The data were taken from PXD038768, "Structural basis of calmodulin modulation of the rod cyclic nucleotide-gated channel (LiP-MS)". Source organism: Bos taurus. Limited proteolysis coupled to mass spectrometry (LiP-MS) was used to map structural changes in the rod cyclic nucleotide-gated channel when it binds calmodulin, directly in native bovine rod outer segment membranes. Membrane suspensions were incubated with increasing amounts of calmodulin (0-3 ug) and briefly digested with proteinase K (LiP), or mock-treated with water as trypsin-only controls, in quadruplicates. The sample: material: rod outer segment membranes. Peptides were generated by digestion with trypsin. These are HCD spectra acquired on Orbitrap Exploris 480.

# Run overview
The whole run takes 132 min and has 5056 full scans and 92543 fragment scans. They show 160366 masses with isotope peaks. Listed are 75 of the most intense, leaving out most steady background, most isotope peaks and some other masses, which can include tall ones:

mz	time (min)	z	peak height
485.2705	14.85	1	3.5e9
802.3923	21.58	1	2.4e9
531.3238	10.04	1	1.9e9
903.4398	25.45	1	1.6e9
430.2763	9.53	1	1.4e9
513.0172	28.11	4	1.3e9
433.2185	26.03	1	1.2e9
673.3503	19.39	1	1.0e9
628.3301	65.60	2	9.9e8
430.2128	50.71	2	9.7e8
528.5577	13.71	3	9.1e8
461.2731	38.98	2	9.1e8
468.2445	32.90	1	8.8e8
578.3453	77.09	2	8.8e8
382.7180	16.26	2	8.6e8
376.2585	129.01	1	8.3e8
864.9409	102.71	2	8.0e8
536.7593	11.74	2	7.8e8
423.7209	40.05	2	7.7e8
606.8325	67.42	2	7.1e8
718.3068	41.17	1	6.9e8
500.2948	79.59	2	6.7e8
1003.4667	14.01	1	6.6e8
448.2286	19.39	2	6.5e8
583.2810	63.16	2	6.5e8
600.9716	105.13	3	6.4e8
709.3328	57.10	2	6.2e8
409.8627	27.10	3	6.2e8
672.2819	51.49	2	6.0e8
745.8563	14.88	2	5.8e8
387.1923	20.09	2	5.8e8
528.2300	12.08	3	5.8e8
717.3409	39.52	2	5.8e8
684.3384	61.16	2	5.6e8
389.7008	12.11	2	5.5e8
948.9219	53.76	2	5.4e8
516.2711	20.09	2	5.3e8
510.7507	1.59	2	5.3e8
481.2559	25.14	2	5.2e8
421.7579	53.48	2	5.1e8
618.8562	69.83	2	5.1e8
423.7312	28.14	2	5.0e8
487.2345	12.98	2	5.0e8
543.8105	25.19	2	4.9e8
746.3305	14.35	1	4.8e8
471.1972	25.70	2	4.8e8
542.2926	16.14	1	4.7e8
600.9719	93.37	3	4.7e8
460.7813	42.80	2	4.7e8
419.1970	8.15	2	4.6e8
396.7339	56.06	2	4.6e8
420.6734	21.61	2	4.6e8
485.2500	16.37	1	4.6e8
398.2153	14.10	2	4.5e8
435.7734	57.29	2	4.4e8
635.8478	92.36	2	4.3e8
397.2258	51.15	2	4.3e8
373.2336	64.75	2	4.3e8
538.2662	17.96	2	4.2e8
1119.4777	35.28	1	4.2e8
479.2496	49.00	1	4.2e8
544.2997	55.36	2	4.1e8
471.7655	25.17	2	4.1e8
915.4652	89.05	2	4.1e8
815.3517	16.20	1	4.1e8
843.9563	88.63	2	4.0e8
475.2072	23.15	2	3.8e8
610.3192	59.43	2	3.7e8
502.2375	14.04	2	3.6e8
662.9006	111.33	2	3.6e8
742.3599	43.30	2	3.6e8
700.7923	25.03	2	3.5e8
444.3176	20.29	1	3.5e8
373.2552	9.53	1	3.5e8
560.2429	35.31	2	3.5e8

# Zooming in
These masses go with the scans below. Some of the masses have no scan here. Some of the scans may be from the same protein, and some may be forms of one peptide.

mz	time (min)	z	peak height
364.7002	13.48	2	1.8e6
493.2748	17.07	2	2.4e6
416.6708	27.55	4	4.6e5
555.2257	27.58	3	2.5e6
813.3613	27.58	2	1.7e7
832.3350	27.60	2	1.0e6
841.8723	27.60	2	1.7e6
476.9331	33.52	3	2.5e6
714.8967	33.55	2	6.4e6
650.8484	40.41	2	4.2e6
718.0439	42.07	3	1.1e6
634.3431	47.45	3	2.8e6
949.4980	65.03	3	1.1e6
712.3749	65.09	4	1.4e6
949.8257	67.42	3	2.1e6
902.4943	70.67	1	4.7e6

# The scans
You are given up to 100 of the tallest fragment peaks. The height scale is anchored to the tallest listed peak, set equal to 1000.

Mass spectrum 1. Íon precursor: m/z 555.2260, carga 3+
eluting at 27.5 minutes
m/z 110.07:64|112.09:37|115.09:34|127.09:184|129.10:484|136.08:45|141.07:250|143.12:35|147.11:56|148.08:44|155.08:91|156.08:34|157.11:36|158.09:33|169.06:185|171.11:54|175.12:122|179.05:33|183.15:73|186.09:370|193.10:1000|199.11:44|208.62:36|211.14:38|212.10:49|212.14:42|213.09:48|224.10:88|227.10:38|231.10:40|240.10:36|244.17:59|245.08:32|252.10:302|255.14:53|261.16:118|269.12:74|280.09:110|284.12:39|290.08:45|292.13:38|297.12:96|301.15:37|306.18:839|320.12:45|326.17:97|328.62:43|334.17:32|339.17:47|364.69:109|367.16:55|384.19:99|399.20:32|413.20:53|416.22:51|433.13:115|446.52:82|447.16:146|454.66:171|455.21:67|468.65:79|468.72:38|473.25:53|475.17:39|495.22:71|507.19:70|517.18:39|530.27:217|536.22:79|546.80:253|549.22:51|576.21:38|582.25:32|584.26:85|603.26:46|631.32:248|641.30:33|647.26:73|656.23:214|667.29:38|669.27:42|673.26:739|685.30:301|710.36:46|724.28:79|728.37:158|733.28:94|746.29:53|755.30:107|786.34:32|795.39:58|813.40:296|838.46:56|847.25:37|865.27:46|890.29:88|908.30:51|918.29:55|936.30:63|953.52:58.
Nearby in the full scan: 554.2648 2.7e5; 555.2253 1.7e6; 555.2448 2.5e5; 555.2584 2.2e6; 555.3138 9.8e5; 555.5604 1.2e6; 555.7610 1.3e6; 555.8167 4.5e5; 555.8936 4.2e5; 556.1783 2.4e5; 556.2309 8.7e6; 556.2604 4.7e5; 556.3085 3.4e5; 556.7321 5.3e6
Assignment: GPGDGAEEGGAPTGGPGSR and a calcium ion in place of two protons (+37.947 Da), position not fixed by the fragments, 90%
What each peak is: 175.12 is y1 +R, 416.22 is y4 +PGS, 208.62 is y4++, 473.25 is y5 +G, 530.27 is y6 +G, 631.32 is y7 +T, 728.37 is y8 +P, 364.69 is y8++, 669.27 is y15++, 755.30 is y17++ +GD, 536.22 is y18+++ +P, 155.08 is b2 +GP, 212.10 is b3 +G, 865.27 is b10, 936.30 is b11 +A, 157.11 is y1-H2O, 158.09 is y1-NH3, 399.20 is y4-NH3, 710.36 is y8-H2O, 746.29 is y17-H2O++, 847.25 is b10-H2O, 918.29 is b11-H2O, 127.09 is a2, 908.30 is a11, 549.22 is prec-H2O+++, 112.09 is immonium R-NH3

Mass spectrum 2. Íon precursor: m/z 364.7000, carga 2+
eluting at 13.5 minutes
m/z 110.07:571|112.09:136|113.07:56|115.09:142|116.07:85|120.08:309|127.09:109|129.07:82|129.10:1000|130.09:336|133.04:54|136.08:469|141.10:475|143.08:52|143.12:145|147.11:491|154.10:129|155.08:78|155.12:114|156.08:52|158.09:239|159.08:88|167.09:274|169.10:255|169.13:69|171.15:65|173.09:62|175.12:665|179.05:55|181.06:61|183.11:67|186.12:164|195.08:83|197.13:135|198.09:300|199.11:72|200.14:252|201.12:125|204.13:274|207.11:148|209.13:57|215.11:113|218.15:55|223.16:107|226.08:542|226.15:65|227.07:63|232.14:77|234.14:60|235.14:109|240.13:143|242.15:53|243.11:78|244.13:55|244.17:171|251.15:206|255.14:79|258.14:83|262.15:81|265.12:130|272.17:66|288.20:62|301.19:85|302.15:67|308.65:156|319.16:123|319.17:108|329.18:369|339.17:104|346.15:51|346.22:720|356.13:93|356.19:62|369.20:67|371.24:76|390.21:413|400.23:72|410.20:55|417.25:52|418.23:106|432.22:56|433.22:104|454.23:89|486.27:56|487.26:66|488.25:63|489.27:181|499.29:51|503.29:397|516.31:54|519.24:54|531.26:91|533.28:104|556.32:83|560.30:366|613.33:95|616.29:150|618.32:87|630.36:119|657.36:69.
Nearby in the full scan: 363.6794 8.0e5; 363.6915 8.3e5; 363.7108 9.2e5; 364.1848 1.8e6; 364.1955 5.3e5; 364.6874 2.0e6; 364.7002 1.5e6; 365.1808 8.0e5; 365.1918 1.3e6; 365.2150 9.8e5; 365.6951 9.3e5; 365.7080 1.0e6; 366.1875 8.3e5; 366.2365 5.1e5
Assignment: APAAVDGK, 99%
What each peak is: 147.11 is y1 +K, 204.13 is y2 +G, 319.16 is y3 +D, 418.23 is y4 +V, 489.27 is y5 +A, 560.30 is y6 +A, 657.36 is y7 +P, 329.18 is y7++, 169.10 is b2 +AP, 240.13 is b3 +A, 129.10 is y1-H2O, 130.09 is y1-NH3, 186.12 is y2-H2O, 141.10 is a2, 242.15 is int. AAV, 454.23 is int. PAAVD

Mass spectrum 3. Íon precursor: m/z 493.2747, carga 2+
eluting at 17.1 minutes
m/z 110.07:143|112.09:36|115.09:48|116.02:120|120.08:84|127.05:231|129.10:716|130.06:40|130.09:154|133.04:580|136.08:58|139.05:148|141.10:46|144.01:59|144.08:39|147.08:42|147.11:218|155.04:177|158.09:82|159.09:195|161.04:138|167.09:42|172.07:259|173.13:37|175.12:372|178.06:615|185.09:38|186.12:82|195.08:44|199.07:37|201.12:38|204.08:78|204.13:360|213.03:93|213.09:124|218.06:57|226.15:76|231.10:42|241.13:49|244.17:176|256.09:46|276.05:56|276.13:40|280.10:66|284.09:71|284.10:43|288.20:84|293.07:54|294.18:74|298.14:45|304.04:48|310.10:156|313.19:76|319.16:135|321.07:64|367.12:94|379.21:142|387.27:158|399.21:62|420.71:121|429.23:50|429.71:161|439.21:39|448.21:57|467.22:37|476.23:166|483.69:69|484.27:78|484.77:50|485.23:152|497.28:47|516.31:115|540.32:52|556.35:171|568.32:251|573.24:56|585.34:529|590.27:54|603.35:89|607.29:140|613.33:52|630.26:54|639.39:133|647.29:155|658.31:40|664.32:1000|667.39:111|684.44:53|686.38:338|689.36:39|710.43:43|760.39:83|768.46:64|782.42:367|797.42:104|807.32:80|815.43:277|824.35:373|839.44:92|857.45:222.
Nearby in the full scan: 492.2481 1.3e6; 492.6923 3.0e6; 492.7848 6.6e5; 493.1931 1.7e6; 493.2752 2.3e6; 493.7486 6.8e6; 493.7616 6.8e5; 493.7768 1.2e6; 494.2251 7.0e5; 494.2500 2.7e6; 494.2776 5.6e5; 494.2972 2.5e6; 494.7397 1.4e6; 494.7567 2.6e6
Against scan 2, the neutral mass is about 257.15 Da heavier. Recurring here: that scan's y1, y2 and y3. Moved by the same mass: that scan's b3 to 497.28 (b5 here).
Assignment: TRAPAAVDGK, 80%; none of these, 20%
What each peak is: 147.11 is y1 +K, 204.13 is y2 +G, 319.16 is y3 +D, 497.28 is b5, 568.32 is b6 +A, 667.39 is b7 +V, 782.42 is b8 +D, 839.44 is b9 +G, 129.10 is y1-H2O, 130.09 is y1-NH3, 186.12 is y2-H2O, 241.13 is b2-NH3, 540.32 is a6, 639.39 is a7, 484.27 is prec-H2O++, 484.77 is prec-NH3++, 112.09 is immonium R-NH3

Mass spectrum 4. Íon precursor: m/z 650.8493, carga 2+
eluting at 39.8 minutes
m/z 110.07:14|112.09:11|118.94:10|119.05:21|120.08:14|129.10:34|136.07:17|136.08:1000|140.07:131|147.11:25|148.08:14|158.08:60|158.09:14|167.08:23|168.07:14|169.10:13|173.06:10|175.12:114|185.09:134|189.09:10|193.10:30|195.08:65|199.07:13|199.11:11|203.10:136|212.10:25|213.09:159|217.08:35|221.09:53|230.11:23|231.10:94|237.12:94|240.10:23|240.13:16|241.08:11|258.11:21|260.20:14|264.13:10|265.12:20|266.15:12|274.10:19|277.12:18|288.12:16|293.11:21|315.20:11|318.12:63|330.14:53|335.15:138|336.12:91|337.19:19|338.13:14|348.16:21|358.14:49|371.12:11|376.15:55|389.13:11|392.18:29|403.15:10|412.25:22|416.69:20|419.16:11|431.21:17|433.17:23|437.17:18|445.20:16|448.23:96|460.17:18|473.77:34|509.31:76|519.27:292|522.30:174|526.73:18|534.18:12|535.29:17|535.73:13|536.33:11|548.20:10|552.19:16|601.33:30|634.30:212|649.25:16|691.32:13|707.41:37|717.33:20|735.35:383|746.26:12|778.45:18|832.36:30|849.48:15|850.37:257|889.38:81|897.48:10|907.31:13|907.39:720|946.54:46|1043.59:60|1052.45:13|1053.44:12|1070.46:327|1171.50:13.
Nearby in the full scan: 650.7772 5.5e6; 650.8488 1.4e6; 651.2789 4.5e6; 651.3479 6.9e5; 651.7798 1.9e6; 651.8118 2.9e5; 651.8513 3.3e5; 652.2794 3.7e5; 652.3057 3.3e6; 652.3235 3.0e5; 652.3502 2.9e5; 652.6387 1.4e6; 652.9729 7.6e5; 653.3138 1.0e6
Assignment: QEPPAAPTPPPAK, 90%
What each peak is: 147.11 is y1 +K, 315.20 is y3 +PA, 412.25 is y4 +P, 509.31 is y5 +P, 707.41 is y7 +PT, 778.45 is y8 +A, 849.48 is y9 +A, 946.54 is y10 +P, 473.77 is y10++, 1043.59 is y11 +P, 522.30 is y11++, 258.11 is b2 +QE, 129.10 is y1-H2O, 240.10 is b2-H2O, 241.08 is b2-NH3, 338.13 is b3-NH3, 230.11 is a2
Probable second peptide in the scan: ETYGDTDAIC(+57.02)R, charge 2, m/z 650.78; its peaks: 175.12 is y1, 231.10 is b2, 335.15 is y2, 448.23 is y3, 519.27 is y4, 634.30 is y5, 735.35 is y6, 850.37 is y7, 907.39 is y8, 1070.46 is y9, 1171.50 is y10

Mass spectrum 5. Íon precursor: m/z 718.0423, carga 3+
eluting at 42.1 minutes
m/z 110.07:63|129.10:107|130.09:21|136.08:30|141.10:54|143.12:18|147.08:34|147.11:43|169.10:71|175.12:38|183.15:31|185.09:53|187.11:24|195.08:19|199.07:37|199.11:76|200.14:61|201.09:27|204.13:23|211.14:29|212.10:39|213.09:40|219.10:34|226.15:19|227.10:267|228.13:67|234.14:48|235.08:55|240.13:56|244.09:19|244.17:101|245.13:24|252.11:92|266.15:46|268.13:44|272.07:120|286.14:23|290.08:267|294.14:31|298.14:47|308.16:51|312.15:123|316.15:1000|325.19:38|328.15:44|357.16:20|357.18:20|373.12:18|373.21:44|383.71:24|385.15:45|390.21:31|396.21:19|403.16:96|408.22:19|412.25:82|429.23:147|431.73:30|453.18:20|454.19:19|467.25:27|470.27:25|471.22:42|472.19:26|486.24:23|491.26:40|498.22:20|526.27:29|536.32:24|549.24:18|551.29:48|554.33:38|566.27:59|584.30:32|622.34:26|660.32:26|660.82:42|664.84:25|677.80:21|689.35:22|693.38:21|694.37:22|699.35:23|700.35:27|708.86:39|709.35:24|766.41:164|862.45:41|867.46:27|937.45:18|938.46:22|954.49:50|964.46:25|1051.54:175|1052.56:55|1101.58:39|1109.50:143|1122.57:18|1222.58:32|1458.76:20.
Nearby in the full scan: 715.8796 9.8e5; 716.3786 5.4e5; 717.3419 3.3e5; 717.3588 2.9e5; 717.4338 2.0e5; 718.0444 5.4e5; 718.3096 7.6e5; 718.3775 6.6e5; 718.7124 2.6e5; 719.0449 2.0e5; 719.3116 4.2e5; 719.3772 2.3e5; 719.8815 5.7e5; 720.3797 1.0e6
Assignment: NHSNLKPAPAAPSTPDAAPAPK, 99%
What each peak is: 147.11 is y1 +K, 244.17 is y2 +P, 412.25 is y4 +PA, 554.33 is y6 +AA, 766.41 is y8 +PD, 383.71 is y8++, 867.46 is y9 +T, 954.49 is y10 +S, 1051.54 is y11 +P, 526.27 is y11++, 1122.57 is y12 +A, 1458.76 is y16, 252.11 is b2 +NH, 453.18 is b4 +SN, 566.27 is b5 +L, 694.37 is b6 +K, 396.21 is b7++ +P, 862.45 is b8 +A, 431.73 is b8++, 1101.58 is b11 +PAA, 551.29 is b11++, 129.10 is y1-H2O, 130.09 is y1-NH3, 226.15 is y2-H2O, 937.45 is y10-NH3, 235.08 is b2-NH3, 549.24 is b5-NH3, 240.13 is int. APA, 266.15 is int. PAP, 268.13 is int. PST-H2O, 286.14 is int. PST, 357.18 is int. APST, 408.22 is int. PAPAA, 498.22 is int. PSTPD, 110.07 is immonium H

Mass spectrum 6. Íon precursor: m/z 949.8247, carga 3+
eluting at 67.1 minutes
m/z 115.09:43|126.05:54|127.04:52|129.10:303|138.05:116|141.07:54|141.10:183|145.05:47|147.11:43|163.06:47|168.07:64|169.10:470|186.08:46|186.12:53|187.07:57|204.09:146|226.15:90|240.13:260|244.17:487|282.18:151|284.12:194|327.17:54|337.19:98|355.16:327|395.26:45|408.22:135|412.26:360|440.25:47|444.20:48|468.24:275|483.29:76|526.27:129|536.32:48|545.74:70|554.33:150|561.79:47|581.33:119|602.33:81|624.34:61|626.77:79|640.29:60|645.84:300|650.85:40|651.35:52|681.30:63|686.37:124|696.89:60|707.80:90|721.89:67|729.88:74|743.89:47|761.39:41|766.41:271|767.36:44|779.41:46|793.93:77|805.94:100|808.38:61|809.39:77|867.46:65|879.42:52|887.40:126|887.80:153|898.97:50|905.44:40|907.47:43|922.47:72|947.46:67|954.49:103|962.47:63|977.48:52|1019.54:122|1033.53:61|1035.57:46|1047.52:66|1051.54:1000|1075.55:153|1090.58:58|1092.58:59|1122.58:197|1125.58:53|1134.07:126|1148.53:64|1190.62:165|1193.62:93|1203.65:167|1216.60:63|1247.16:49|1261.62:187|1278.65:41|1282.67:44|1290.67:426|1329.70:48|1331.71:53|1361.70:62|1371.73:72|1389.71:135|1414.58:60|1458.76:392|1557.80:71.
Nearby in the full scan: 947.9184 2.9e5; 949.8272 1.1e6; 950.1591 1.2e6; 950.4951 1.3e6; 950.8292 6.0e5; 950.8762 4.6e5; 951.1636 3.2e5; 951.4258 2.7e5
Assignment: ADPALLNN(+0.98)HSNLKPAPAAPSTPDAAPAPK, 50%; ADPALLN(+0.98)NHSNLKPAPAAPSTPDAAPAPK, 50%
What each peak is for the first candidate: 147.11 is y1 +K, 244.17 is y2 +P, 412.26 is y4 +PA, 483.29 is y5 +A, 554.33 is y6 +A, 766.41 is y8 +PD, 867.46 is y9 +T, 954.49 is y10 +S, 1051.54 is y11 +P, 526.27 is y11++, 1122.58 is y12 +A, 561.79 is y12++, 1193.62 is y13 +A, 1290.67 is y14 +P, 645.84 is y14++, 1361.70 is y15 +A, 1458.76 is y16 +P, 729.88 is y16++, 793.93 is y17++ +K, 1019.54 is y21++, 1134.07 is y23++ +NN(+0.98), 1190.62 is y24++ +L, 1247.16 is y25++ +L, 1282.67 is y26++ +A, 887.80 is y27+++ +P, 187.07 is b2 +AD, 284.12 is b3 +P, 355.16 is b4 +A, 468.24 is b5 +L, 581.33 is b6 +L, 947.46 is b9 +NN(+0.98)H, 1148.53 is b11 +SN, 1261.62 is b12 +L, 1389.71 is b13 +K, 743.89 is b14++ +P, 1557.80 is b15 +A, 779.41 is b15++, 898.97 is b18++ +PAA, 129.10 is y1-H2O, 226.15 is y2-H2O, 1033.53 is y11-H2O, 327.17 is a4, 440.25 is a5, 141.10 is int. PA-CO, 169.10 is int. PA, 240.13 is int. APA, 282.18 is int. PAL, 337.19 is int. PAPA, 395.26 is int. PALL, 408.22 is int. PAPAA, 624.34 is int. PALLNN(+0.98)

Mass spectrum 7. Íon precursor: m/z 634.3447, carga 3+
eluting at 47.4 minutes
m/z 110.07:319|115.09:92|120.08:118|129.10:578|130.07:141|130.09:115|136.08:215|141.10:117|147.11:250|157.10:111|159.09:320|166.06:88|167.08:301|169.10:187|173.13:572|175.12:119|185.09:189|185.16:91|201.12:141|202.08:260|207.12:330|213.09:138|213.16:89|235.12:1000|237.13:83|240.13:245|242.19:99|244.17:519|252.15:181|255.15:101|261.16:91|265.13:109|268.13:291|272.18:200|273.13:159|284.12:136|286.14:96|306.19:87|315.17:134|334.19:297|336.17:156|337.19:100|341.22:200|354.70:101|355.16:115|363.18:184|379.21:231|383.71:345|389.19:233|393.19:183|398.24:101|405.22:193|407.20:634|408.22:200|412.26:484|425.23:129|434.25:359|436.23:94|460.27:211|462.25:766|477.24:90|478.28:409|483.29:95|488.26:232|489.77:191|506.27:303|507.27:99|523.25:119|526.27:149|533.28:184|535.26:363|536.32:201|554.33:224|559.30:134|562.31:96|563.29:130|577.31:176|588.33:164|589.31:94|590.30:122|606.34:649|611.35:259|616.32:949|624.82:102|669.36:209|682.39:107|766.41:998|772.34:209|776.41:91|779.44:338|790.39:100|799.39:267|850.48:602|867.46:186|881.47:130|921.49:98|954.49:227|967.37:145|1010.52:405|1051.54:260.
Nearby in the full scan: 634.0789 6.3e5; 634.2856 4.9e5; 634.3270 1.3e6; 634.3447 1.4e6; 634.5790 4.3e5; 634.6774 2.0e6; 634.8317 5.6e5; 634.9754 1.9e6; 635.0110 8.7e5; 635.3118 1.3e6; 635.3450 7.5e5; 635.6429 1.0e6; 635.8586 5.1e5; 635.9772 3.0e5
Against scan 5, the neutral mass is about 251.09 Da lighter. Recurring here: that scan's y4, y6, y8, y8++, y9, y10, y11 and y11++. Moved by the same mass: scan 5's b5 to 315.17 (b3 here), b8 to 611.35 (b6 here), b11 to 850.48 (b9 here).
Assignment: SNLKPAPAAPSTPDAAPAPK, 99%
What each peak is: 147.11 is y1 +K, 244.17 is y2 +P, 412.26 is y4 +PA, 483.29 is y5 +A, 554.33 is y6 +A, 669.36 is y7 +D, 766.41 is y8 +P, 383.71 is y8++, 867.46 is y9 +T, 954.49 is y10 +S, 1051.54 is y11 +P, 526.27 is y11++, 202.08 is b2 +SN, 315.17 is b3 +L, 611.35 is b6 +KPA, 354.70 is b7++ +P, 779.44 is b8 +A, 850.48 is b9 +A, 129.10 is y1-H2O, 130.09 is y1-NH3, 425.23 is y9-H2O++, 559.30 is b12-H2O++, 240.13 is int. APA, 268.13 is int. PST-H2O, 284.12 is int. PDA, 286.14 is int. PST, 337.19 is int. PAPA, 355.16 is int. PDAA, 408.22 is int. PAPAA, 523.25 is int. PDAAPA

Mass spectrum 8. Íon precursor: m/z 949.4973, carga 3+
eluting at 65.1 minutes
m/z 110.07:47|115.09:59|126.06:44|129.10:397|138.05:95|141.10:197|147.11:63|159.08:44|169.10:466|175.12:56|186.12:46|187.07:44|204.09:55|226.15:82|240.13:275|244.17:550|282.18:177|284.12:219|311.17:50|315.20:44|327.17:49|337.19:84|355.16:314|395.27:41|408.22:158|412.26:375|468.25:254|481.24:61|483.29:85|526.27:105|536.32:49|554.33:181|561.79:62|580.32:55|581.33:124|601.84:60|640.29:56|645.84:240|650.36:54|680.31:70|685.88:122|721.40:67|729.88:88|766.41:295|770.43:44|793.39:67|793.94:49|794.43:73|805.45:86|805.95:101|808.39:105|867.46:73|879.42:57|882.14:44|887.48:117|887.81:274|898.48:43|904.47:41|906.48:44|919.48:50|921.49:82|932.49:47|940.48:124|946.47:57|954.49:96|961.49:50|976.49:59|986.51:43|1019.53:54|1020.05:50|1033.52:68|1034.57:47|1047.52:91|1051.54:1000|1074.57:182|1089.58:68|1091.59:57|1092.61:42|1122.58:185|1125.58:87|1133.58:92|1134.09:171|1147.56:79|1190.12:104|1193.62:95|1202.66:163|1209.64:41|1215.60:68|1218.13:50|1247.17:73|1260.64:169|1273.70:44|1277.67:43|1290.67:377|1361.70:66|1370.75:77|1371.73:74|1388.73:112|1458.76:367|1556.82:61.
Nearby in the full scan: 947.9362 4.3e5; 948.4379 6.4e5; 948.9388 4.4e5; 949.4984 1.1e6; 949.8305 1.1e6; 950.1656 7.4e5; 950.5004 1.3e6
Relative to scan 5, this peptide measures about 694.36 Da heavier. The peaks in common include scan 5's y6, y8, y9, y10, y11, y11++, y12 and y16. Moved by the same mass: that scan's b2 to 946.47 (b9 here), b4 to 1147.56 (b11 here), b5 to 1260.64 (b12 here), b6 to 1388.73 (b13 here), b8 to 1556.82 (b15 here).
Assignment: ADPALLNNHSNLKPAPAAPSTPDAAPAPK, 99%
What each peak is: 147.11 is y1 +K, 244.17 is y2 +P, 315.20 is y3 +A, 412.26 is y4 +P, 483.29 is y5 +A, 554.33 is y6 +A, 766.41 is y8 +PD, 867.46 is y9 +T, 954.49 is y10 +S, 1051.54 is y11 +P, 526.27 is y11++, 1122.58 is y12 +A, 561.79 is y12++, 1193.62 is y13 +A, 1290.67 is y14 +P, 645.84 is y14++, 1361.70 is y15 +A, 1458.76 is y16 +P, 729.88 is y16++, 793.94 is y17++ +K, 1019.53 is y21++, 1133.58 is y23++ +NN, 1190.12 is y24++ +L, 887.48 is y27+++ +PAL, 187.07 is b2 +AD, 284.12 is b3 +P, 355.16 is b4 +A, 468.25 is b5 +L, 581.33 is b6 +L, 946.47 is b9 +NNH, 1147.56 is b11 +SN, 1260.64 is b12 +L, 1388.73 is b13 +K, 1556.82 is b15 +PA, 898.48 is b18++ +PAA, 129.10 is y1-H2O, 226.15 is y2-H2O, 159.08 is a2, 327.17 is a4, 141.10 is int. PA-CO, 169.10 is int. PA, 240.13 is int. APA, 282.18 is int. PAL, 311.17 is int. APAA, 337.19 is int. PAPA, 395.27 is int. PALL, 408.22 is int. PAPAA, 110.07 is immonium H, 887.81 is y27+++ M+1, 1134.09 is y23++ M+1

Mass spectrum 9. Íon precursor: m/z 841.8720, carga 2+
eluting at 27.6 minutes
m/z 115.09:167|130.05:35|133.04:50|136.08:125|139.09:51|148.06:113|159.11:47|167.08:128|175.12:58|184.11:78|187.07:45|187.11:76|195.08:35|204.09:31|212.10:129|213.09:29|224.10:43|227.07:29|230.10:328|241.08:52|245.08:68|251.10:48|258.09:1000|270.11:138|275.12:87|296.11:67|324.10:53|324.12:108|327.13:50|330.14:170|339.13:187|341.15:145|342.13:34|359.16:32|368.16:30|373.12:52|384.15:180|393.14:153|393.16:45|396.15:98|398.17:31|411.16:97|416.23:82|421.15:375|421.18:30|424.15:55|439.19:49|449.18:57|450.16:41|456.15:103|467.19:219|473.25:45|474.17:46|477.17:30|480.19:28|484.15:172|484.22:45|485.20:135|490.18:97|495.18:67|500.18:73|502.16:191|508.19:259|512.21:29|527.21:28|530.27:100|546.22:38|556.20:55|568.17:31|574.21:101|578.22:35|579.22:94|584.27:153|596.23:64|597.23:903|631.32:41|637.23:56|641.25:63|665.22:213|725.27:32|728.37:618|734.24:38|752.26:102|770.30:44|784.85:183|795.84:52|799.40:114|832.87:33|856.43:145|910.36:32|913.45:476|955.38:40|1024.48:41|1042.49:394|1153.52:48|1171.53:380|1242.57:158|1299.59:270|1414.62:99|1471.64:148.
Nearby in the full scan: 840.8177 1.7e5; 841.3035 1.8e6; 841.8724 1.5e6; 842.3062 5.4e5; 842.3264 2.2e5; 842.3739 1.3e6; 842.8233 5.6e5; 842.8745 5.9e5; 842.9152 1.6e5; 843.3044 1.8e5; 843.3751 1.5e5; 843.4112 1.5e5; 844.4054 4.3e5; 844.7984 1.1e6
Compared with scan 1, the neutral mass is about 19.07 Da heavier. Recurring here: scan 1's y1, y4, y5, y6, y7 and y8. Moved by the same mass: scan 1's b11 to 955.38.
Assignment: (+57.02)-GPGDGAEEGGAPTGGPGSR, 60%; none of these, 40%
What each peak is: 175.12 is y1 +R, 416.23 is y4 +PGS, 473.25 is y5 +G, 530.27 is y6 +G, 631.32 is y7 +T, 728.37 is y8 +P, 799.40 is y9 +A, 856.43 is y10 +G, 913.45 is y11 +G, 1042.49 is y12 +E, 1171.53 is y13 +E, 1242.57 is y14 +A, 1299.59 is y15 +G, 1414.62 is y16 +D, 1471.64 is y17 +G, 784.85 is y18++ +P, 212.10 is b2 +(+57.02)-GP, 384.15 is b4 +GD, 512.21 is b6 +GA, 641.25 is b7 +E, 770.30 is b8 +E, 955.38 is b11 +GGA, 1024.48 is y12-H2O, 1153.52 is y13-H2O, 184.11 is a2, 484.22 is a6, 832.87 is prec-H2O++, 270.11 is int. PGD, 327.13 is int. PGDG, 398.17 is int. PGDGA, 527.21 is int. PGDGAE

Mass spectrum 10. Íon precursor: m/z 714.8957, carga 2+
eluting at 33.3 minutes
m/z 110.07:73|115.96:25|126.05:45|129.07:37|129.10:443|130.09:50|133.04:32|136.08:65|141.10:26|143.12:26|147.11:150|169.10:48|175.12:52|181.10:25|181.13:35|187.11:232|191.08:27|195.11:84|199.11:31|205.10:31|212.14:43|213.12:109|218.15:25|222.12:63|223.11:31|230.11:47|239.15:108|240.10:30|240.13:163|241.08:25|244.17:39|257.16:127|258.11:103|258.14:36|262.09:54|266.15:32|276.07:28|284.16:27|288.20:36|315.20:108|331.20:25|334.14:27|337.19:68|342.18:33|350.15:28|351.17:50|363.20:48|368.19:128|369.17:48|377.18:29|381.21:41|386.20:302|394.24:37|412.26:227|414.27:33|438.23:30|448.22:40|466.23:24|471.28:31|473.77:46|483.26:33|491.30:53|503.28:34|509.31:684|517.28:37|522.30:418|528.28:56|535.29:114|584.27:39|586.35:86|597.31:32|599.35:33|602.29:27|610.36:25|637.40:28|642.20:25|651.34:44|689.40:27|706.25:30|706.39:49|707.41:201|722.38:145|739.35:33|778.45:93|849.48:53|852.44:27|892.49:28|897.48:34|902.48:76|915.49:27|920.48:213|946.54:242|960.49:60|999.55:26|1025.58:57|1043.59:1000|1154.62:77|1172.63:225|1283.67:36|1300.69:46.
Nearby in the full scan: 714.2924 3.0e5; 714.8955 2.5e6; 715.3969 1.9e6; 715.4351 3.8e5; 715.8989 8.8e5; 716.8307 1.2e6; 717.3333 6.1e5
Relative to scan 4, the neutral mass is about 128.09 Da heavier. The peaks in common include scan 4's y5, y7, y8, y9, y10, y10++, y11 and y11++. Moved by the same mass: that scan's b2 to 386.20 (b3 here).
Assignment: KQEPPAAPTPPPAK, 99%
What each peak is: 147.11 is y1 +K, 218.15 is y2 +A, 315.20 is y3 +P, 412.26 is y4 +P, 509.31 is y5 +P, 610.36 is y6 +T, 707.41 is y7 +P, 778.45 is y8 +A, 849.48 is y9 +A, 946.54 is y10 +P, 473.77 is y10++, 1043.59 is y11 +P, 522.30 is y11++, 1172.63 is y12 +E, 1300.69 is y13 +Q, 257.16 is b2 +KQ, 386.20 is b3 +E, 483.26 is b4 +P, 651.34 is b6 +PA, 722.38 is b7 +A, 920.48 is b9 +PT, 129.10 is y1-H2O, 130.09 is y1-NH3, 394.24 is y4-H2O, 689.40 is y7-H2O, 381.21 is y8-NH3++, 1025.58 is y11-H2O, 1154.62 is y12-H2O, 1283.67 is y13-NH3, 239.15 is b2-H2O, 240.13 is b2-NH3, 368.19 is b3-H2O, 369.17 is b3-NH3, 466.23 is b4-NH3, 902.48 is b9-H2O, 892.49 is a9, 706.39 is prec-NH3++, 141.10 is int. PA-CO, 169.10 is int. PA, 181.10 is int. PT-H2O, 195.11 is int. PP, 199.11 is int. PT, 230.11 is int. QE-CO, 240.10 is int. QE-H2O, 258.11 is int. QE, 266.15 is int. PPA, 337.19 is int. PPAA, 363.20 is int. PPPA, 438.23 is int. PAAPT, 535.29 is int. PPAAPT

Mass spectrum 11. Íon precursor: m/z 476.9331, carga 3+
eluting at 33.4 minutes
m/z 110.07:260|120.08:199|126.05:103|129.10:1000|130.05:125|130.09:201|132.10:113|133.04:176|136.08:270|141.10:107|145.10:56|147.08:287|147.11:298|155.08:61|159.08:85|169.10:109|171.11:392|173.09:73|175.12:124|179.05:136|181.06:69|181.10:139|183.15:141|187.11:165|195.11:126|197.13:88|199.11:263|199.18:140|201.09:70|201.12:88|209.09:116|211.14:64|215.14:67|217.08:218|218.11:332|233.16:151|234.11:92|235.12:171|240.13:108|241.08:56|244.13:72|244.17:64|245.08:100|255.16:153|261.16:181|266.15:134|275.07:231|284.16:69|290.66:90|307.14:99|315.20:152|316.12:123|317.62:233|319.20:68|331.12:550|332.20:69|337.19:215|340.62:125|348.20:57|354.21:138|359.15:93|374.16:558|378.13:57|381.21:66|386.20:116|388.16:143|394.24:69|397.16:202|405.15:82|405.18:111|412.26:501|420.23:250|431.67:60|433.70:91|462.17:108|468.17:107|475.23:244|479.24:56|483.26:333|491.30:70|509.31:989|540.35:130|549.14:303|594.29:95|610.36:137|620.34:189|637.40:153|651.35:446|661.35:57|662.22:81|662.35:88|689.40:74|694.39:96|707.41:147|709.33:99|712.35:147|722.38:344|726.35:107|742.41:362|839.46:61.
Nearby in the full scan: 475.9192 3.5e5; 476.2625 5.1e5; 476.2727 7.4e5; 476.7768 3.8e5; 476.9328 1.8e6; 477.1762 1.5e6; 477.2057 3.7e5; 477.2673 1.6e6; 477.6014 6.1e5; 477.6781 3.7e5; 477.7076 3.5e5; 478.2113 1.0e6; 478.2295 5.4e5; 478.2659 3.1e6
Same neutral mass as scan 10, at another charge and at about the same time. The peaks in common include scan 10's b6, b7, y1, y3, y4, y5, y6 and y7.
Assignment: KQEPPAAPTPPPAK, 99%
What each peak is: 147.11 is y1 +K, 315.20 is y3 +PA, 412.26 is y4 +P, 509.31 is y5 +P, 255.16 is y5++, 610.36 is y6 +T, 707.41 is y7 +P, 354.21 is y7++, 386.20 is b3 +KQE, 483.26 is b4 +P, 290.66 is b5++ +P, 651.35 is b6 +A, 722.38 is b7 +A, 129.10 is y1-H2O, 130.09 is y1-NH3, 201.12 is y2-NH3, 394.24 is y4-H2O, 689.40 is y7-H2O, 381.21 is y8-NH3++, 240.13 is b2-NH3, 120.08 is b2-H2O++, 694.39 is a7, 266.15 is int. PPA, 337.19 is int. PPAA

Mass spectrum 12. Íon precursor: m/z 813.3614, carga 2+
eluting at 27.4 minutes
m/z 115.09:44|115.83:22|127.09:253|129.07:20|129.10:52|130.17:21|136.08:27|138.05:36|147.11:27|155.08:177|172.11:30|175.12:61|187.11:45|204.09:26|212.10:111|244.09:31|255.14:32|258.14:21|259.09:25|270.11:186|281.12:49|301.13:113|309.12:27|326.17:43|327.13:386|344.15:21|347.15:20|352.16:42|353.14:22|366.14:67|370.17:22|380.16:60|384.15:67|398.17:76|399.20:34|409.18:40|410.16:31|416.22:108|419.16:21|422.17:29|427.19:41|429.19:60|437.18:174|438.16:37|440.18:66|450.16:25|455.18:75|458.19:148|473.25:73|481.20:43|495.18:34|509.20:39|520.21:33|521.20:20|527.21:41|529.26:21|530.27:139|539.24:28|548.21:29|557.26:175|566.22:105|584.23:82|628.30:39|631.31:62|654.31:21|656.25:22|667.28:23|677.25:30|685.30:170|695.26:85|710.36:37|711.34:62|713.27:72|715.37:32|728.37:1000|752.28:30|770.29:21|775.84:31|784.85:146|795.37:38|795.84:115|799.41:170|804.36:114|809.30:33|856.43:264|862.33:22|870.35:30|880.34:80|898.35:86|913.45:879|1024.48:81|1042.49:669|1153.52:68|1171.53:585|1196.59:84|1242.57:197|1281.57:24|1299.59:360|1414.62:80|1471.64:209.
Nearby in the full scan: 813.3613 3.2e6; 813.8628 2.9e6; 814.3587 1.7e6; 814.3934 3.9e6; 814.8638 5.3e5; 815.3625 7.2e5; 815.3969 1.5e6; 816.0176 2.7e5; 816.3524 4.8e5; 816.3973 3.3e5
Relative to scan 1, this peptide measures about 37.95 Da lighter. The peaks in common include scan 1's b2, b3, y1, y4, y5, y6, y7 and y8. Shifted by that mass: that scan's b11 to 898.35.
Assignment: GPGDGAEEGGAPTGGPGSR, 99%
What each peak is: 175.12 is y1 +R, 416.22 is y4 +PGS, 473.25 is y5 +G, 530.27 is y6 +G, 631.31 is y7 +T, 728.37 is y8 +P, 799.41 is y9 +A, 856.43 is y10 +G, 913.45 is y11 +G, 1042.49 is y12 +E, 1171.53 is y13 +E, 1242.57 is y14 +A, 1299.59 is y15 +G, 1414.62 is y16 +D, 1471.64 is y17 +G, 784.85 is y18++ +P, 155.08 is b2 +GP, 212.10 is b3 +G, 327.13 is b4 +D, 384.15 is b5 +G, 584.23 is b7 +AE, 713.27 is b8 +E, 770.29 is b9 +G, 898.35 is b11 +GA, 399.20 is y4-NH3, 710.36 is y8-H2O, 711.34 is y8-NH3, 1024.48 is y12-H2O, 1153.52 is y13-H2O, 1281.57 is y15-H2O, 775.84 is y18-H2O++, 309.12 is b4-H2O, 366.14 is b5-H2O, 437.18 is b6-H2O, 566.22 is b7-H2O, 695.26 is b8-H2O, 752.28 is b9-H2O, 809.30 is b10-H2O, 880.34 is b11-H2O, 127.09 is a2, 870.35 is a11, 804.36 is prec-H2O++, 129.07 is int. GA, 244.09 is int. DGA, 259.09 is int. EE, 270.11 is int. PGD, 398.17 is int. PGDGA, 527.21 is int. PGDGAE

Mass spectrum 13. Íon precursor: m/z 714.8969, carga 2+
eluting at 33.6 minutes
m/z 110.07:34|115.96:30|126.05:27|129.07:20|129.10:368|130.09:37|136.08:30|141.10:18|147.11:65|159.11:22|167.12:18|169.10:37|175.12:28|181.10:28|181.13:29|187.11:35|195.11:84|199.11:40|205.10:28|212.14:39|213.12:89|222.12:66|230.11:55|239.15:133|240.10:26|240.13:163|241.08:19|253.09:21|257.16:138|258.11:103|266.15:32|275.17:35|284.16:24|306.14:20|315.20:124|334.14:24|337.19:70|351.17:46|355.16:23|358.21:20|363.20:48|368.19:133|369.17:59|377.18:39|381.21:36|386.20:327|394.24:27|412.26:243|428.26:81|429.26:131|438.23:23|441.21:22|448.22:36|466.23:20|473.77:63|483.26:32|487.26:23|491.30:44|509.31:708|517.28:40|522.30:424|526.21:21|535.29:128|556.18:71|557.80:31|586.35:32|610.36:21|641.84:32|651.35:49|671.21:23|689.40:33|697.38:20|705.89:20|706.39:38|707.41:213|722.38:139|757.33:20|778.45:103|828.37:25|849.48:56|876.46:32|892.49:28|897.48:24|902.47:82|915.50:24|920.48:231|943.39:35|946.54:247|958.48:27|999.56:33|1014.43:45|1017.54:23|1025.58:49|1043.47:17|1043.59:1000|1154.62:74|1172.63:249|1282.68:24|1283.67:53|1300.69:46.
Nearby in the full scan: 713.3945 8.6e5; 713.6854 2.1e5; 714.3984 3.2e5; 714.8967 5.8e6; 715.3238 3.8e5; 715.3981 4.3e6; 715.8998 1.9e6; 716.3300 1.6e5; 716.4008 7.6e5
The same neutral mass as scan 11, in a different charge state and at about the same time. Recurring here: scan 11's b6, b7, y1, y3, y4, y5, y6 and y7.
Assignment: KQEPPAAPTPPPAK, 99%
What each peak is: 147.11 is y1 +K, 315.20 is y3 +PA, 412.26 is y4 +P, 509.31 is y5 +P, 610.36 is y6 +T, 707.41 is y7 +P, 778.45 is y8 +A, 849.48 is y9 +A, 946.54 is y10 +P, 473.77 is y10++, 1043.59 is y11 +P, 522.30 is y11++, 1172.63 is y12 +E, 1300.69 is y13 +Q, 257.16 is b2 +KQ, 386.20 is b3 +E, 483.26 is b4 +P, 651.35 is b6 +PA, 722.38 is b7 +A, 920.48 is b9 +PT, 1017.54 is b10 +P, 557.80 is b11++ +P, 1282.68 is b13 +PA, 641.84 is b13++, 129.10 is y1-H2O, 130.09 is y1-NH3, 394.24 is y4-H2O, 689.40 is y7-H2O, 381.21 is y8-NH3++, 1025.58 is y11-H2O, 1154.62 is y12-H2O, 1283.67 is y13-NH3, 239.15 is b2-H2O, 240.13 is b2-NH3, 368.19 is b3-H2O, 369.17 is b3-NH3, 466.23 is b4-NH3, 902.47 is b9-H2O, 358.21 is a3, 892.49 is a9, 705.89 is prec-H2O++, 706.39 is prec-NH3++, 141.10 is int. PA-CO, 167.12 is int. PP-CO, 169.10 is int. PA, 181.10 is int. PT-H2O, 195.11 is int. PP, 199.11 is int. PT, 230.11 is int. QE-CO, 240.10 is int. QE-H2O, 258.11 is int. QE, 266.15 is int. PPA, 337.19 is int. PPAA, 355.16 is int. QEP, 363.20 is int. PPPA, 438.23 is int. PAAPT, 535.29 is int. PPAAPT

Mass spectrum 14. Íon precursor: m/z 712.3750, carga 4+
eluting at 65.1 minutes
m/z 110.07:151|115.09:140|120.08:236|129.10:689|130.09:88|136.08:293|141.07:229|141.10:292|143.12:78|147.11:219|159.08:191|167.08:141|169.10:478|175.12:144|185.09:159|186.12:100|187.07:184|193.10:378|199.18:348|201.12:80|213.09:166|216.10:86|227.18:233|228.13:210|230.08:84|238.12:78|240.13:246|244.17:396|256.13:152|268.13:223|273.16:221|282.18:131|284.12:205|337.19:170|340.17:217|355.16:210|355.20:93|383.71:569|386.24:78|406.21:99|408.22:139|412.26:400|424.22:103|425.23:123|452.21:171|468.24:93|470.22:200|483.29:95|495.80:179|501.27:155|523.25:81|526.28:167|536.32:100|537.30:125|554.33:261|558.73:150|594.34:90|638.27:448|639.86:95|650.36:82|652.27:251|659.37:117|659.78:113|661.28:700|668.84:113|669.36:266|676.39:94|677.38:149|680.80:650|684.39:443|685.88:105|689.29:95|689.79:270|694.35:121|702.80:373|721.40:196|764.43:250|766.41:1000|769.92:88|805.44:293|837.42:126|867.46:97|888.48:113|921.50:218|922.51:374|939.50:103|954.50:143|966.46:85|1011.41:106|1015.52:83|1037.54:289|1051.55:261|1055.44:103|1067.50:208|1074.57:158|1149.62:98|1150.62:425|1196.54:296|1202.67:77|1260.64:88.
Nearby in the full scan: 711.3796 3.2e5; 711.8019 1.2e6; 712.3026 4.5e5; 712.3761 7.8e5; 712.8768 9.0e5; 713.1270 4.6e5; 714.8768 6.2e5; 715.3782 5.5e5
Same neutral mass as scan 8, in a different charge state and at about the same time. Shared peaks include that scan's y4, y5, y6, y8, y9, y10, y11 and y11++.
Assignment: ADPALLNNHSNLKPAPAAPSTPDAAPAPK, 99%
What each peak is: 147.11 is y1 +K, 244.17 is y2 +P, 412.26 is y4 +PA, 483.29 is y5 +A, 554.33 is y6 +A, 669.36 is y7 +D, 766.41 is y8 +P, 383.71 is y8++, 867.46 is y9 +T, 954.50 is y10 +S, 1051.55 is y11 +P, 526.28 is y11++, 187.07 is b2 +AD, 284.12 is b3 +P, 355.16 is b4 +A, 468.24 is b5 +L, 1260.64 is b12, 129.10 is y1-H2O, 130.09 is y1-NH3, 537.30 is y6-NH3, 425.23 is y9-H2O++, 159.08 is a2, 256.13 is a3, 240.13 is int. APA, 282.18 is int. PAL, 337.19 is int. PAPA, 408.22 is int. PAPAA, 424.22 is int. PAAPS, 452.21 is int. PDAAP, 523.25 is int. PDAAPA, 110.07 is immonium H

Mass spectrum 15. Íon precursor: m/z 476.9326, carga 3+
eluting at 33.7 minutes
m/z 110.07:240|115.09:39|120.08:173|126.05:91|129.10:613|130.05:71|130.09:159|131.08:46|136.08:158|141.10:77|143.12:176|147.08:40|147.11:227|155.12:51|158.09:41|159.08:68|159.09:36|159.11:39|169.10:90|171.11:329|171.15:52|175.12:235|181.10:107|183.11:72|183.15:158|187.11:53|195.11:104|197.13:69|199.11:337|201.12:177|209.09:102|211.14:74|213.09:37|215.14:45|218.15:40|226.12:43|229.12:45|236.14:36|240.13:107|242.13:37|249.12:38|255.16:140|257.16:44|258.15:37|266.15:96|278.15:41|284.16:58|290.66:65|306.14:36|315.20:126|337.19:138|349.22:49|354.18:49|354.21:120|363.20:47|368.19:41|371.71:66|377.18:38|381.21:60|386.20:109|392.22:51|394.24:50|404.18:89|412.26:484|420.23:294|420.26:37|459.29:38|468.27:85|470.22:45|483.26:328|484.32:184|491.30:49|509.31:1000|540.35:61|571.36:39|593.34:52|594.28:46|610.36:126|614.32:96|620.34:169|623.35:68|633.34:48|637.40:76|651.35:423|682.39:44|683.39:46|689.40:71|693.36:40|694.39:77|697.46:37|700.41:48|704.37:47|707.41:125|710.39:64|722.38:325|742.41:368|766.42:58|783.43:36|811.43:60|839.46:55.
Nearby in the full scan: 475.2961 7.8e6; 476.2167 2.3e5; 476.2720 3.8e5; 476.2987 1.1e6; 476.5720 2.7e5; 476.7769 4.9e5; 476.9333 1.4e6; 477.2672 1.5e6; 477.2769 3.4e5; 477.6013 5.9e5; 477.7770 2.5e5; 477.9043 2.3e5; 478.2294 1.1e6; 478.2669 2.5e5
The same neutral mass as scan 10, in a different charge state and at about the same time. Shared peaks include scan 10's b7, y1, y2, y3, y4, y5, y6 and y7.
Assignment: KQEPPAAPTPPPAK, 99%
What each peak is: 147.11 is y1 +K, 218.15 is y2 +A, 315.20 is y3 +P, 412.26 is y4 +P, 509.31 is y5 +P, 255.16 is y5++, 610.36 is y6 +T, 707.41 is y7 +P, 354.21 is y7++, 257.16 is b2 +KQ, 386.20 is b3 +E, 483.26 is b4 +P, 242.13 is b4++, 290.66 is b5++ +P, 651.35 is b6 +A, 722.38 is b7 +A, 129.10 is y1-H2O, 130.09 is y1-NH3, 201.12 is y2-NH3, 394.24 is y4-H2O, 689.40 is y7-H2O, 381.21 is y8-NH3++, 240.13 is b2-NH3, 120.08 is b2-H2O++, 368.19 is b3-H2O, 633.34 is b6-H2O, 704.37 is b7-H2O, 623.35 is a6, 694.39 is a7, 266.15 is int. PPA, 337.19 is int. PPAA, 363.20 is int. PPPA

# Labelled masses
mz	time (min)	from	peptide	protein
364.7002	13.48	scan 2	APAAVDGK	CEND1
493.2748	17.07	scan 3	TRAPAAVDGK (uncertain)	CEND1, if the peptide is right
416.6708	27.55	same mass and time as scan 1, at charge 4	GPGDGAEEGGAPTGGPGSR and a calcium ion in place of two protons (+37.947 Da), position not fixed by the fragments	CEND1
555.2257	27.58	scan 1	GPGDGAEEGGAPTGGPGSR and a calcium ion in place of two protons (+37.947 Da), position not fixed by the fragments	CEND1
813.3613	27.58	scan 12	GPGDGAEEGGAPTGGPGSR	CEND1
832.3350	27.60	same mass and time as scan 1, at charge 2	GPGDGAEEGGAPTGGPGSR + a calcium ion in place of two protons (+37.947 Da) (site open)	CEND1
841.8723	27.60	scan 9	(+57.02)-GPGDGAEEGGAPTGGPGSR (uncertain)	CEND1, if the peptide is right
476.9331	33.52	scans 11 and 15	KQEPPAAPTPPPAK	CEND1
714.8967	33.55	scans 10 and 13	KQEPPAAPTPPPAK	CEND1
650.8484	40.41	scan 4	QEPPAAPTPPPAK	CEND1
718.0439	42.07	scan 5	NHSNLKPAPAAPSTPDAAPAPK	CEND1
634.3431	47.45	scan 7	SNLKPAPAAPSTPDAAPAPK	CEND1
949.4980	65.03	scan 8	ADPALLNNHSNLKPAPAAPSTPDAAPAPK	CEND1
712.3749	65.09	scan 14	ADPALLNNHSNLKPAPAAPSTPDAAPAPK	CEND1
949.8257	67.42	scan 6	ADPALLNN(+0.98)HSNLKPAPAAPSTPDAAPAPK (site uncertain)	CEND1
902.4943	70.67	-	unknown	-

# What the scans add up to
- Scans 1, 2, 4, 5, 6, 7, 8, 10, 11, 12, 13, 14 and 15: 7 peptides of Cell cycle exit and neuronal differentiation 1 (CEND1, Q08DC9). These scans cover residues 23-30, 45-58 and 64-111 of its 146 residues. Scans 3 and 9 may belong here too.